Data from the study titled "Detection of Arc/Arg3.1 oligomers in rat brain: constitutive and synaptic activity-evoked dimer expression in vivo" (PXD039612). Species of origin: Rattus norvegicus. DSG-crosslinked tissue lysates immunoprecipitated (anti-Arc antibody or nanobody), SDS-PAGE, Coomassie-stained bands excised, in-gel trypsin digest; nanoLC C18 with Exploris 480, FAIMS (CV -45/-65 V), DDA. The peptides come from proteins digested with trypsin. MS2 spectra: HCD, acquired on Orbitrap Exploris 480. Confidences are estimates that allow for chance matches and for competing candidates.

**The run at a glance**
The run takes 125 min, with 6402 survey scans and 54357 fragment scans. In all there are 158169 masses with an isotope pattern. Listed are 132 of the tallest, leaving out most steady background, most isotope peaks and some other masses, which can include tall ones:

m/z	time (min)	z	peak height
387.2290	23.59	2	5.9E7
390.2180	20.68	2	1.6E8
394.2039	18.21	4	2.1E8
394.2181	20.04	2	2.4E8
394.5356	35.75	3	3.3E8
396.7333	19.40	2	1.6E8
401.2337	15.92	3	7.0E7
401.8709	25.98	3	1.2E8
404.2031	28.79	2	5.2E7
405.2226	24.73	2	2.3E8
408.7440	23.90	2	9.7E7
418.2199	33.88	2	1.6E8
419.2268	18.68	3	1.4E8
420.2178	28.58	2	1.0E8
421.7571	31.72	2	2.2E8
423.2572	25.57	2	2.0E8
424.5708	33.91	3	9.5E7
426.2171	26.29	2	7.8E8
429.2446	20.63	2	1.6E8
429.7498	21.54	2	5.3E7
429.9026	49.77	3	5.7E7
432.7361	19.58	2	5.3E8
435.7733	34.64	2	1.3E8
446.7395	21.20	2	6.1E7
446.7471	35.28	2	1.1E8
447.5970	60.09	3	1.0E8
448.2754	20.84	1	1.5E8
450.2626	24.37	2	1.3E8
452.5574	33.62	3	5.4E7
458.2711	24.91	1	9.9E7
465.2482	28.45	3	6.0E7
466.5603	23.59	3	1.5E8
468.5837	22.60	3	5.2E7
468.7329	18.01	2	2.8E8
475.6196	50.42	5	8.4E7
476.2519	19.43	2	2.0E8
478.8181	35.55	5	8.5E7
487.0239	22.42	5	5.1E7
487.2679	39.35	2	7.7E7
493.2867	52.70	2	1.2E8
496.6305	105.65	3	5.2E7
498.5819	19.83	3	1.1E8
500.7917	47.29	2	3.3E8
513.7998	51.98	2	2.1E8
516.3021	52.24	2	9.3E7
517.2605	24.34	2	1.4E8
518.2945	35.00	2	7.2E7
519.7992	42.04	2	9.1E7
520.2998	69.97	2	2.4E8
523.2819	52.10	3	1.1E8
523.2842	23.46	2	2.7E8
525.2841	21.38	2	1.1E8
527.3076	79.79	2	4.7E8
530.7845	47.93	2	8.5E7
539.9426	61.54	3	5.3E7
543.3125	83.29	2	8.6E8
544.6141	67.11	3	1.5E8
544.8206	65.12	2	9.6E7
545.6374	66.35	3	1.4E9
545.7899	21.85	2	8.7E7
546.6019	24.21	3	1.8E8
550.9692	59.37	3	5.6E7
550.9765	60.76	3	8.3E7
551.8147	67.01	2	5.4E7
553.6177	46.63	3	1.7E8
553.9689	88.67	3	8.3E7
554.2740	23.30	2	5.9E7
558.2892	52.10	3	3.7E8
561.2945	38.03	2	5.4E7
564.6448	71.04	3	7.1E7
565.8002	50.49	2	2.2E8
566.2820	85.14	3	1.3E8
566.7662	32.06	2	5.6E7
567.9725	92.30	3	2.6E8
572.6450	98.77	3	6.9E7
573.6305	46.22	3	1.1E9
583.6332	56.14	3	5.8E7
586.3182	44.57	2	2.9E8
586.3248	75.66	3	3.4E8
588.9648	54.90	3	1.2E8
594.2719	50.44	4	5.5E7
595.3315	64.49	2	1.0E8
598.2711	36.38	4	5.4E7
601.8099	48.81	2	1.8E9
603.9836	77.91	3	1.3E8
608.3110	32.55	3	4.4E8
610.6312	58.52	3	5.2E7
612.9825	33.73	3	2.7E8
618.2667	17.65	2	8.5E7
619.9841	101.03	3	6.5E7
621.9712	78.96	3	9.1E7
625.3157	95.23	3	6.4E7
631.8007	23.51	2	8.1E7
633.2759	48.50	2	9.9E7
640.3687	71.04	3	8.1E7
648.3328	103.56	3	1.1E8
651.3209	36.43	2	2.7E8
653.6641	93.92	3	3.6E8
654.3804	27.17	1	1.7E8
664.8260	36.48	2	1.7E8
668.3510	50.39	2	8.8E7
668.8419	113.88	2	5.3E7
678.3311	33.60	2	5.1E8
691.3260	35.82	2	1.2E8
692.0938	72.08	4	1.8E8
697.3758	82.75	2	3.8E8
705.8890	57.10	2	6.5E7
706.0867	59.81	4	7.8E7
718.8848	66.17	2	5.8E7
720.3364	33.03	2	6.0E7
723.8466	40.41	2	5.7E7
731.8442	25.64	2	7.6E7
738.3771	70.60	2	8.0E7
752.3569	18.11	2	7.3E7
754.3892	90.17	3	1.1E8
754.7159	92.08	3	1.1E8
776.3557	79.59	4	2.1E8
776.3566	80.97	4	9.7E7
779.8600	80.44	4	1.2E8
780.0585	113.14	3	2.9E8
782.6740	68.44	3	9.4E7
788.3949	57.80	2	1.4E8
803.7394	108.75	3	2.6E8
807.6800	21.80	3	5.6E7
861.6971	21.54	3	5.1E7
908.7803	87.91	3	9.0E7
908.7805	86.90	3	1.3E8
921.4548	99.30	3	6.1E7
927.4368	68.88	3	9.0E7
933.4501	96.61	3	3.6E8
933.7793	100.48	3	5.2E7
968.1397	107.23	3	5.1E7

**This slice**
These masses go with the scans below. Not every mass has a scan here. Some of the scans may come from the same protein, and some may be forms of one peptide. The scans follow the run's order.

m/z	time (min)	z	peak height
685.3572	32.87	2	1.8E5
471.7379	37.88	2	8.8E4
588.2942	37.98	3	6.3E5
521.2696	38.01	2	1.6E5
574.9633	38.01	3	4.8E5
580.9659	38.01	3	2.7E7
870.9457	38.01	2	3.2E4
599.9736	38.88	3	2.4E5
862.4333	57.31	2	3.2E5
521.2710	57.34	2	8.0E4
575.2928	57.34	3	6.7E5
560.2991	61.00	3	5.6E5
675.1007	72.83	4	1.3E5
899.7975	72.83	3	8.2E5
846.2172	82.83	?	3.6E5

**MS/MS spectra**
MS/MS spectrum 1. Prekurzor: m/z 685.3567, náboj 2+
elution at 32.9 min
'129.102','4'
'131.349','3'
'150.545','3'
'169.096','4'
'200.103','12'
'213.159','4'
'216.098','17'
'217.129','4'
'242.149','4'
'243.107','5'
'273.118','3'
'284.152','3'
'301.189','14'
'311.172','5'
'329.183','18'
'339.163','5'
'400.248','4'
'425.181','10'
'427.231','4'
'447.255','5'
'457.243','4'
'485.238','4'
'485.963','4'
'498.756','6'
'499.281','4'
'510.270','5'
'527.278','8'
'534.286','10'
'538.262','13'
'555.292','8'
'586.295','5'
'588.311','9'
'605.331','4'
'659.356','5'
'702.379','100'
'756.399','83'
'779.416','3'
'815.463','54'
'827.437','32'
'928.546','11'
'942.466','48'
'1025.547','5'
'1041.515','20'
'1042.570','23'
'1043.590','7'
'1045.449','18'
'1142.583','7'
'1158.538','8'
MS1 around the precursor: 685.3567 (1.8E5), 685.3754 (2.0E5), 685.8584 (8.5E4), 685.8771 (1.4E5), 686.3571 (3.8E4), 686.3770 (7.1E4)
Candidate sequences: {"SAGLVDAPAPSAASR": 0.99}
Source protein: Synapsin-2 (Syn2, Q63537)
Peak assignments:
y6: 588.311
y7 +A: 659.356
y8 +P: 756.399
y9 +A: 827.437
y10 +D: 942.466
b3 +SAG: 216.098
b4 +L: 329.183
b4-H2O: 311.172
a4: 301.189
internal AGL: 242.149

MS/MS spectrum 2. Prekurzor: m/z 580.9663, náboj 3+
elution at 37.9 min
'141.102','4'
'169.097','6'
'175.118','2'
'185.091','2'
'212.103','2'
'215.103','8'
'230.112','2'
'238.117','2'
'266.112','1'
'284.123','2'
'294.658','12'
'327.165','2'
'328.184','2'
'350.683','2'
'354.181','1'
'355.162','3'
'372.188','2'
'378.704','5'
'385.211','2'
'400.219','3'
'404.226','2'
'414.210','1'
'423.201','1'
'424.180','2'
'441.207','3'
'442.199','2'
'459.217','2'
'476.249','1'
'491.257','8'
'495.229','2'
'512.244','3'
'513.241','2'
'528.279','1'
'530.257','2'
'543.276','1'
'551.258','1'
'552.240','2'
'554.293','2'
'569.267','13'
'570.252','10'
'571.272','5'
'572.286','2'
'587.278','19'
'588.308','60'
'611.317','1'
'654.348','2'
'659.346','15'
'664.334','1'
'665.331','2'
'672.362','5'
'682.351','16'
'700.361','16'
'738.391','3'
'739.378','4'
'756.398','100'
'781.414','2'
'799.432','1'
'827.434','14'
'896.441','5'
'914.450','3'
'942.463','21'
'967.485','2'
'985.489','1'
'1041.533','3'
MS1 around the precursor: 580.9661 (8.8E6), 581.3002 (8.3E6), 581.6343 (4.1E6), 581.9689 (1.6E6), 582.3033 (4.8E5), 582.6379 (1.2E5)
Compared with scan 1, this peptide measures about 371.18 Da heavier. Recurring here: that scan's y6, y7, y8, y9 and y10. Moved by the same mass: that scan's b3 to 587.278 (b7 here), b4 to 700.361 (b8 here).
Candidate sequences: {"QTAASAGLVDAPAPSAASR": 0.99}
Source protein: Synapsin-2 (Syn2, Q63537)
Peak assignments:
y1 +R: 175.118
y4 +AAS: 404.226
y5 +S: 491.257
y6 +P: 588.308
y6^2: 294.658
y7 +A: 659.346
y8 +P: 756.398
y8^2: 378.704
y9 +A: 827.434
y10 +D: 942.463
y11 +V: 1041.533
b2 +QT: 230.112
b4 +AA: 372.188
b5 +S: 459.217
b6 +A: 530.257
b7 +G: 587.278
b8 +L: 700.361
b9 +V: 799.432
b10 +D: 914.450
b11 +A: 985.489
y8-H2O: 738.391
y8-NH3: 739.378
b2-H2O: 212.103
b3-NH3: 284.123
b4-H2O: 354.181
b4-NH3: 355.162
b5-H2O: 441.207
b5-NH3: 442.199
b6-H2O: 512.244
b7-H2O: 569.267
b7-NH3: 570.252
b8-H2O: 682.351
b9-H2O: 781.414
b10-H2O: 896.441
b11-H2O: 967.485
a8: 672.362
internal AP-CO: 141.102
internal AP: 169.097
internal PS: 185.091
internal VD: 215.103
internal APSA: 327.165
internal LVD: 328.184

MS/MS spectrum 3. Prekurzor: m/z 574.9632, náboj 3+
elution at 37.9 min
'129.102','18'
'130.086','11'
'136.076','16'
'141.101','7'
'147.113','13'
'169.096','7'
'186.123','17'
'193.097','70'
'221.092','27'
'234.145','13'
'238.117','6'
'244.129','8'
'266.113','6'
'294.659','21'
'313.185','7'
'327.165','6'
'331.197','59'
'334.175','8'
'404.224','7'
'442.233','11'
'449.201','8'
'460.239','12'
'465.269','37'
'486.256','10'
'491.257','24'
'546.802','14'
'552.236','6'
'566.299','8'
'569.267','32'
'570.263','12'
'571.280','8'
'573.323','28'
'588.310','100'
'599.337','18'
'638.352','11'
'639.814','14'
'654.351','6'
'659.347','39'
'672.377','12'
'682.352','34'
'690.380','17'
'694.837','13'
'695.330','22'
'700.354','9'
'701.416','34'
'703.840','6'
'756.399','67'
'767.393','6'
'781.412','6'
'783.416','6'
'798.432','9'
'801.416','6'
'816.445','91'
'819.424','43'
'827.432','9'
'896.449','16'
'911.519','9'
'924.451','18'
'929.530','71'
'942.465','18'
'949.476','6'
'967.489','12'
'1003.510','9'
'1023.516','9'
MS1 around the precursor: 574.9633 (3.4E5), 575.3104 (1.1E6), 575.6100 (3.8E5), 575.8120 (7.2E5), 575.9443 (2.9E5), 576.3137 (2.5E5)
Against scan 2, this peptide measures about 18.01 Da lighter. Shared peaks include scan 2's y4, y5, y6, y6^2, y7, y8, y9 and y10. Moved by the same mass: scan 2's b7 to 569.267, b8 to 682.352, b9 to 781.412, b10 to 896.449, b11 to 967.489.
Candidate sequences: {"QT[Dehydrated]AASAGLVDAPAPSAASR": 0.70, "QTAASAGLVD[Dehydrated]APAPSAASR": 0.10, "QTAAS[Dehydrated]AGLVDAPAPSAASR": 0.05}
These differ only in where the modification sits.
Source protein: Synapsin-2 (Syn2, Q63537)
Peak assignments under the best match:
y4: 404.224
y5 +S: 491.257
y6 +P: 588.310
y6^2: 294.659
y7 +A: 659.347
y8 +P: 756.399
y9 +A: 827.432
y10 +D: 942.465
b7: 569.267
b8 +L: 682.352
b9 +V: 781.412
b10 +D: 896.449
b11 +A: 967.489
y6-NH3: 571.280
y10-H2O: 924.451
y11-H2O: 1023.516
b3-NH3: 266.113
b7-NH3: 552.236
b11-H2O: 949.476
internal APSA: 327.165

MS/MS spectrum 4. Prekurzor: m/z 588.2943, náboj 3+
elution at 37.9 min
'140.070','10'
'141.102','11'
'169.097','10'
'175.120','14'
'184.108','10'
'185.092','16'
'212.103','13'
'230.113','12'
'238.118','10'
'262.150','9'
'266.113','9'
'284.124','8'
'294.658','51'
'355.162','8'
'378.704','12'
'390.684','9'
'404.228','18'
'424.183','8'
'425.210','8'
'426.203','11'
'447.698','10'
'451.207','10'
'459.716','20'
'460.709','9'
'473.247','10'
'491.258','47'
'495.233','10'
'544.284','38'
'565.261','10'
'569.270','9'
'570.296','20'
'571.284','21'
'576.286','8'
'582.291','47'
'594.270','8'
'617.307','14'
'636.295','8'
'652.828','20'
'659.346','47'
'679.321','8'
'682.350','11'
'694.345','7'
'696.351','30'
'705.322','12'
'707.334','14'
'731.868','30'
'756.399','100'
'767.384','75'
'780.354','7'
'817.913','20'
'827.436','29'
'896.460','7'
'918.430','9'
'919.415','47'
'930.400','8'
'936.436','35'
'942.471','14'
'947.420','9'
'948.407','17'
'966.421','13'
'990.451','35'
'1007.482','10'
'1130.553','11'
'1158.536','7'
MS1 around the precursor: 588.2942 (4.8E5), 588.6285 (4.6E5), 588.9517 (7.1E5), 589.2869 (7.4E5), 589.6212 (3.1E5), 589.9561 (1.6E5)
Compared with scan 2, this peptide measures about 21.98 Da heavier. Recurring here: that scan's y1, y4, y5, y6^2, y7, y8, y8^2 and y9. Shifted by that mass: that scan's b10 to 936.436, b11 to 1007.482.
Candidate sequences: {"QTAASAGLVDAPAPSAASR + a sodium ion in place of a proton (+21.982 Da) (site open)": 0.90}
Source protein: Synapsin-2 (Syn2, Q63537)
Peak assignments:
y1 +R: 175.120
y2 +S: 262.150
y4 +AA: 404.228
y5 +S: 491.258
y6^2 +P: 294.658
y7 +A: 659.346
y8 +P: 756.399
y8^2: 378.704
y9 +A: 827.436
y13^2: 617.307
y14^2 +A: 652.828
y15^2 +S: 696.351
y16^2 +A: 731.868
y17^2 +A: 767.384
y18^2 +T: 817.913
b2 +QT: 230.113
b10: 936.436
b11 +A: 1007.482
y5-H2O: 473.247
y6-H2O: 570.296
y6-NH3: 571.284
y10-NH3: 947.420
b2-H2O: 212.103
b3-NH3: 284.124
b4-NH3: 355.162
b7-H2O: 569.270
b8-H2O: 682.350
b10-H2O: 918.430
b10-NH3: 919.415
b11-NH3: 990.451
b13-NH3: 1158.536
prec-H2O^3: 582.291
internal AP-CO: 141.102
internal AP: 169.097
internal PS: 185.092

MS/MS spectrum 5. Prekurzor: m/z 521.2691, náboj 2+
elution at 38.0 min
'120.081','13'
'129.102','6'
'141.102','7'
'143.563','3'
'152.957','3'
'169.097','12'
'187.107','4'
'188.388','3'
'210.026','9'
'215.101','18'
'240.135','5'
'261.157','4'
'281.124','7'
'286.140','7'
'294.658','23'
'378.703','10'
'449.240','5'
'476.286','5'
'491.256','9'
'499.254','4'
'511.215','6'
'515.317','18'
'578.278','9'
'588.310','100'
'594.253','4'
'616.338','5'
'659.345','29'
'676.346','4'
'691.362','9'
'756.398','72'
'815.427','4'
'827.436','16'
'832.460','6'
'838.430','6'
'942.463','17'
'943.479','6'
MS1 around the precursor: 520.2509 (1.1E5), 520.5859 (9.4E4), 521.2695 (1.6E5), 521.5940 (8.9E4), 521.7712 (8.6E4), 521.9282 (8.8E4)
Compared with scan 1, this peptide measures about 328.18 Da lighter. Shared peaks include scan 1's y6, y7, y8, y9 and y10.
Candidate sequences: {"VDAPAPSAASR": 0.99}
Source protein: Synapsin-2 (Syn2, Q63537)
Peak assignments:
y5: 491.256
y6 +P: 588.310
y6^2: 294.658
y7 +A: 659.345
y8 +P: 756.398
y8^2: 378.703
y9 +A: 827.436
y10 +D: 942.463
b2 +VD: 215.101
b3 +A: 286.140
a2: 187.107
internal AP-CO: 141.102
internal AP: 169.097
internal APA: 240.135

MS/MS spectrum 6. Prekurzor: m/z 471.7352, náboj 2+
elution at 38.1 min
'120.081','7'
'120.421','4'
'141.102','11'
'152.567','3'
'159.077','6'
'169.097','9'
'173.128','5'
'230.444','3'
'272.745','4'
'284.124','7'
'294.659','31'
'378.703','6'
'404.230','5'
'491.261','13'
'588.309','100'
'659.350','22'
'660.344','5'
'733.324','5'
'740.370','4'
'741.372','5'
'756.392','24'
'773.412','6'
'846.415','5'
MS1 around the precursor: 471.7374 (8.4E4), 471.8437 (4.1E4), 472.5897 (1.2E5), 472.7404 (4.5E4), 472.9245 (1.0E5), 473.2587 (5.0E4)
Relative to scan 5, this peptide measures about 99.07 Da lighter. Shared peaks include that scan's y5, y6, y6^2, y7, y8 and y8^2.
Candidate sequences: {"DAPAPSAASR": 0.99}
Source protein: Synapsin-2 (Syn2, Q63537)
Peak assignments:
y4: 404.230
y5 +S: 491.261
y6 +P: 588.309
y6^2: 294.659
y7 +A: 659.350
y8 +P: 756.392
y8^2: 378.703
b3 +DAP: 284.124
a2: 159.077
internal AP-CO: 141.102
internal AP: 169.097

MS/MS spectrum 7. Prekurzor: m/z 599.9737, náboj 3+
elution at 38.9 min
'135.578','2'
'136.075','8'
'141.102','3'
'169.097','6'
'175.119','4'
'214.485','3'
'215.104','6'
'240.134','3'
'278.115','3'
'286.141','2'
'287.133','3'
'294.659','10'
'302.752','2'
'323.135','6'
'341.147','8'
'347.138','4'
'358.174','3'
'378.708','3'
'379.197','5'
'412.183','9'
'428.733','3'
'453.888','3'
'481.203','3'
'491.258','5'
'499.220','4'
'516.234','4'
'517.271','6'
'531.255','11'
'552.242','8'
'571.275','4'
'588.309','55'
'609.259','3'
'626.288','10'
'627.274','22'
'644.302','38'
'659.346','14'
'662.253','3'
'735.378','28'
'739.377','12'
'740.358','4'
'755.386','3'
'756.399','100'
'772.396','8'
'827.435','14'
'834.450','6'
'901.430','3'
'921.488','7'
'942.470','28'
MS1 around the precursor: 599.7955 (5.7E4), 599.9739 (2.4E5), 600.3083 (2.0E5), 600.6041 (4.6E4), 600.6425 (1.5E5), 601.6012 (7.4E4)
Compared with scan 2, this peptide measures about 57.02 Da heavier. The peaks in common include scan 2's y5, y6, y6^2, y7, y8, y8^2, y9 and y10. Moved by the same mass: that scan's b2 to 287.133, b5 to 516.234, b7 to 644.302.
Candidate sequences: {"[Carbamidomethyl]-QTAASAGLVDAPAPSAASR": 0.60}
Source protein: Synapsin-2 (Syn2, Q63537), if the peptide is right
Peak assignments:
y1 +R: 175.119
y5: 491.258
y6 +P: 588.309
y6^2: 294.659
y7 +A: 659.346
y8 +P: 756.399
y8^2: 378.708
y9 +A: 827.435
y10 +D: 942.470
b2 +[Carbamidomethyl]-QT: 287.133
b3 +A: 358.174
b5 +AS: 516.234
b7 +AG: 644.302
y6-NH3: 571.275
y6-NH3^2: 286.141
b3-NH3: 341.147
b4-NH3: 412.183
b5-NH3: 499.220
b7-H2O: 626.288
b7-NH3: 627.274
b8-H2O: 739.377
b8-NH3: 740.358
internal AP-CO: 141.102
internal AP: 169.097
internal VD: 215.104
internal APA: 240.134

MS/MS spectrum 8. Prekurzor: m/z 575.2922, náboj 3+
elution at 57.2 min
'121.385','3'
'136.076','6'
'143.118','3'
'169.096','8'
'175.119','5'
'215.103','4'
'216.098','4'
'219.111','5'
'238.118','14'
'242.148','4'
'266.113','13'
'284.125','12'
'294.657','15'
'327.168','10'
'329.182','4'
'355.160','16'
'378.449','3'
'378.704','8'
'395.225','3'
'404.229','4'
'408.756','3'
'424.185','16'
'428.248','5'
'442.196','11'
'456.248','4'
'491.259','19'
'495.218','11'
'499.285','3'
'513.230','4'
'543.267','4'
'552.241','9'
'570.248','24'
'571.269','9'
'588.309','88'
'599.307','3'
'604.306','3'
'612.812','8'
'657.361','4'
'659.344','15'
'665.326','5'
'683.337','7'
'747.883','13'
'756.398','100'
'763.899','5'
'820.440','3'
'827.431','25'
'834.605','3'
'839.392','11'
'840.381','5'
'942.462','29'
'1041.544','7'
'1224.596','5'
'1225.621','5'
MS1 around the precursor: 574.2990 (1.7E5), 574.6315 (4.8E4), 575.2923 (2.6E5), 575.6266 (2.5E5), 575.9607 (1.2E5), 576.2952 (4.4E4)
Against scan 2, this peptide measures about 17.02 Da lighter. Shared peaks include that scan's y6, y6^2, y7, y8, y8^2, y9, y10 and y11. Moved by the same mass: scan 2's b4 to 355.160, b5 to 442.196, b6 to 513.230, b7 to 570.248, b8 to 683.337.
Candidate sequences: {"[Gln->pyro-Glu]-QTAASAGLVDAPAPSAASR": 0.99}
Source protein: Synapsin-2 (Syn2, Q63537)
Peak assignments:
y1 +R: 175.119
y4 +AAS: 404.229
y5 +S: 491.259
y6 +P: 588.309
y6^2: 294.657
y7 +A: 659.344
y8 +P: 756.398
y8^2: 378.704
y9 +A: 827.431
y10 +D: 942.462
y11 +V: 1041.544
b3 +[Gln->pyro-Glu]-QTA: 284.125
b4 +A: 355.160
b5 +S: 442.196
b6 +A: 513.230
b7 +G: 570.248
b8 +L: 683.337
y17-NH3^2: 747.883
b3-H2O: 266.113
b5-H2O: 424.185
b6-H2O: 495.218
b7-H2O: 552.241
b8-H2O: 665.326
a4: 327.168
internal AP: 169.096
internal VD: 215.103
internal SAG: 216.098
internal AGL: 242.148
internal SAGL: 329.182

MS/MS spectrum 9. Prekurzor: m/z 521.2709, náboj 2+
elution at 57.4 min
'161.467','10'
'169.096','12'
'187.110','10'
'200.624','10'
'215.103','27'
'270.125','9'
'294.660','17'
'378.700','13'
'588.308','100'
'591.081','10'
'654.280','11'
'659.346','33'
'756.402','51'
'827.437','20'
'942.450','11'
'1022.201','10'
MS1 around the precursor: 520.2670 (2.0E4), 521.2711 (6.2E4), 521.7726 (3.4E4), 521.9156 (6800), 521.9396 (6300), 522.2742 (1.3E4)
Same precursor as scan 5, but 19 min later. The peaks in common include scan 5's b2, y6, y6^2, y7, y8, y8^2, y9 and y10.
Candidate sequences: {"VDAPAPSAASR": 0.99}
Source protein: Synapsin-2 (Syn2, Q63537)
Peak assignments:
y6: 588.308
y6^2: 294.660
y7 +A: 659.346
y8 +P: 756.402
y8^2: 378.700
y9 +A: 827.437
y10 +D: 942.450
b2 +VD: 215.103
a2: 187.110
internal AP: 169.096

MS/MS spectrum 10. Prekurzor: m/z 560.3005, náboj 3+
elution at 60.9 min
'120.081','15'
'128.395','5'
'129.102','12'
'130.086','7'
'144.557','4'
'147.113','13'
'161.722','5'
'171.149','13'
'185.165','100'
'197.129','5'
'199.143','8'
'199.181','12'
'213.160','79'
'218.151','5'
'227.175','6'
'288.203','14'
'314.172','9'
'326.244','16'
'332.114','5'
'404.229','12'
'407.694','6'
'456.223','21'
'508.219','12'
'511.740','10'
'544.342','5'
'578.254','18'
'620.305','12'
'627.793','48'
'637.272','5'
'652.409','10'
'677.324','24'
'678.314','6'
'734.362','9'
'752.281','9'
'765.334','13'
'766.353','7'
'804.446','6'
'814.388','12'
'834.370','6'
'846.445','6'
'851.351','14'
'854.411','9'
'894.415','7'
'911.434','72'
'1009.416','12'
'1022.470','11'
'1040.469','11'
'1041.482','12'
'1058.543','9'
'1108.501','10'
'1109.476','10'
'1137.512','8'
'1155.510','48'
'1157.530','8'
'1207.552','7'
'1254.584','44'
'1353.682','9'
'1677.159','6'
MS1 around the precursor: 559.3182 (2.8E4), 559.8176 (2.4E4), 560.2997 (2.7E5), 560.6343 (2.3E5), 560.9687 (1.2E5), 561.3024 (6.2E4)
Candidate sequences: {"VLLVVDEPH[Carbamidomethyl]TDWAK": 0.70}
Source protein: Synapsin-2 (Syn2, Q63537), if the peptide is right
Peak assignments:
y1 +K: 147.113
y2 +A: 218.151
y3 +W: 404.229
y5 +TD: 620.305
y6 +H[Carbamidomethyl]: 814.388
y6^2: 407.694
y7 +P: 911.434
y7^2: 456.223
y8 +E: 1040.469
y9 +D: 1155.510
y9^2: 578.254
y10 +V: 1254.584
y10^2: 627.793
y11^2 +V: 677.324
b2 +VL: 213.160
b3 +L: 326.244
y1-H2O: 129.102
y1-NH3: 130.086
y7-NH3: 894.415
y8-H2O: 1022.470
y8-H2O^2: 511.740
y9-H2O: 1137.512
a2: 185.165
internal VV-CO: 171.149
internal VV: 199.143
internal LL-CO: 199.181
internal LL: 227.175
internal VVD: 314.172
internal PH[Carbamidomethyl]TD: 508.219
internal PH[Carbamidomethyl]TDWA: 765.334
y8 13C: 1041.482

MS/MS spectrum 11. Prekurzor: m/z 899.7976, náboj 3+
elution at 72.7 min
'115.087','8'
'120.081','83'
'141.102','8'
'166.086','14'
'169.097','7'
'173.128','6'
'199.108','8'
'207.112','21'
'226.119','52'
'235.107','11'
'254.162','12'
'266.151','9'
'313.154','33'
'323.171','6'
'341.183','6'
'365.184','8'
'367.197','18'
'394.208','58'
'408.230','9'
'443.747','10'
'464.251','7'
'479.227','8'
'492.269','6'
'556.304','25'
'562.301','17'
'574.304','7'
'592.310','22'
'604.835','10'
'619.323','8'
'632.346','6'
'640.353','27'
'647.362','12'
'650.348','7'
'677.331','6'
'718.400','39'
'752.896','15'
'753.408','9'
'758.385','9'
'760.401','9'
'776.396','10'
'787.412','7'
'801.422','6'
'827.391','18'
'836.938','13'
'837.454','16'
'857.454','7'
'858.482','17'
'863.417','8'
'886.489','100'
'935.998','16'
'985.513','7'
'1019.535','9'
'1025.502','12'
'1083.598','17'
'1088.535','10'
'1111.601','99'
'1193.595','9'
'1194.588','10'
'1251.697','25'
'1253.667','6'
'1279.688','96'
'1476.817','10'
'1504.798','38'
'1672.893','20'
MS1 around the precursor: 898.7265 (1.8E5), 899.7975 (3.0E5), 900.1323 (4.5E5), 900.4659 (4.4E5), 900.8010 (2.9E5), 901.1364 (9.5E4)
Candidate sequences: {"RPPPAQAPAPQPAPQPAPTPSVGSSFF": 0.99}
Source protein: Synapsin-2 (Syn2, Q63537)
Peak assignments:
y1 +F: 166.086
y2 +F: 313.154
y8: 827.391
y10 +PT: 1025.502
y12 +PA: 1193.595
b2 +RP: 254.162
b6: 647.362
b7 +A: 718.400
b8^2 +P: 408.230
b9 +A: 886.489
b9^2: 443.747
b10^2 +P: 492.269
b11 +Q: 1111.601
b11^2: 556.304
b12^2 +P: 604.835
b13 +A: 1279.688
b13^2: 640.353
b15 +PQ: 1504.798
b15^2: 752.896
b16^2 +P: 801.422
b17 +A: 1672.893
b17^2: 836.938
b19^2 +PT: 935.998
b21-NH3^2: 1019.535
a13: 1251.697
internal PA-CO: 141.102
internal PA: 169.097
internal PT: 199.108
internal SF-CO: 207.112
internal PQ: 226.119
internal SF: 235.107
internal PPA: 266.151
internal PQP: 323.171
internal PSVG: 341.183
internal PAPT: 367.197
internal PPAQ: 394.208
internal PAPTP: 464.251
internal PPPAQA: 562.301
internal PQPAPT: 592.310
internal PQPAPQ: 619.323
F immonium: 120.081
y12 13C: 1194.588

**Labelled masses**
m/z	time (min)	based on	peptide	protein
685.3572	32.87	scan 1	SAGLVDAPAPSAASR	Syn2
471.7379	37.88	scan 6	DAPAPSAASR	Syn2
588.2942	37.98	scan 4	QTAASAGLVDAPAPSAASR plus a sodium ion in place of a proton (+21.982 Da), site not determined	Syn2
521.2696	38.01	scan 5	VDAPAPSAASR	Syn2
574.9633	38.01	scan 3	QT[Dehydrated]AASAGLVDAPAPSAASR (site uncertain)	Syn2
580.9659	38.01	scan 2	QTAASAGLVDAPAPSAASR	Syn2
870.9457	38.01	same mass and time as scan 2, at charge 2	QTAASAGLVDAPAPSAASR	Syn2
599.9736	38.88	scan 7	[Carbamidomethyl]-QTAASAGLVDAPAPSAASR (uncertain)	Syn2, if the peptide is right
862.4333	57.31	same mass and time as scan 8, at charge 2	[Gln->pyro-Glu]-QTAASAGLVDAPAPSAASR	Syn2
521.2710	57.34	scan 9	VDAPAPSAASR	Syn2
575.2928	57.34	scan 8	[Gln->pyro-Glu]-QTAASAGLVDAPAPSAASR	Syn2
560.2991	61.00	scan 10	VLLVVDEPH[Carbamidomethyl]TDWAK (uncertain)	Syn2, if the peptide is right
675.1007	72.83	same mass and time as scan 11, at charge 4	RPPPAQAPAPQPAPQPAPTPSVGSSFF	Syn2
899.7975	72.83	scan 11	RPPPAQAPAPQPAPQPAPTPSVGSSFF	Syn2
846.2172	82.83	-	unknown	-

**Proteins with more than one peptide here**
- Scans 1, 2, 3, 4, 5, 6, 8, 9 and 11: 5 peptides of Synapsin-2 (Syn2, Q63537). These scans cover residues 59-85 and 94-112 of its 586 residues. Scans 7 and 10 may belong here too.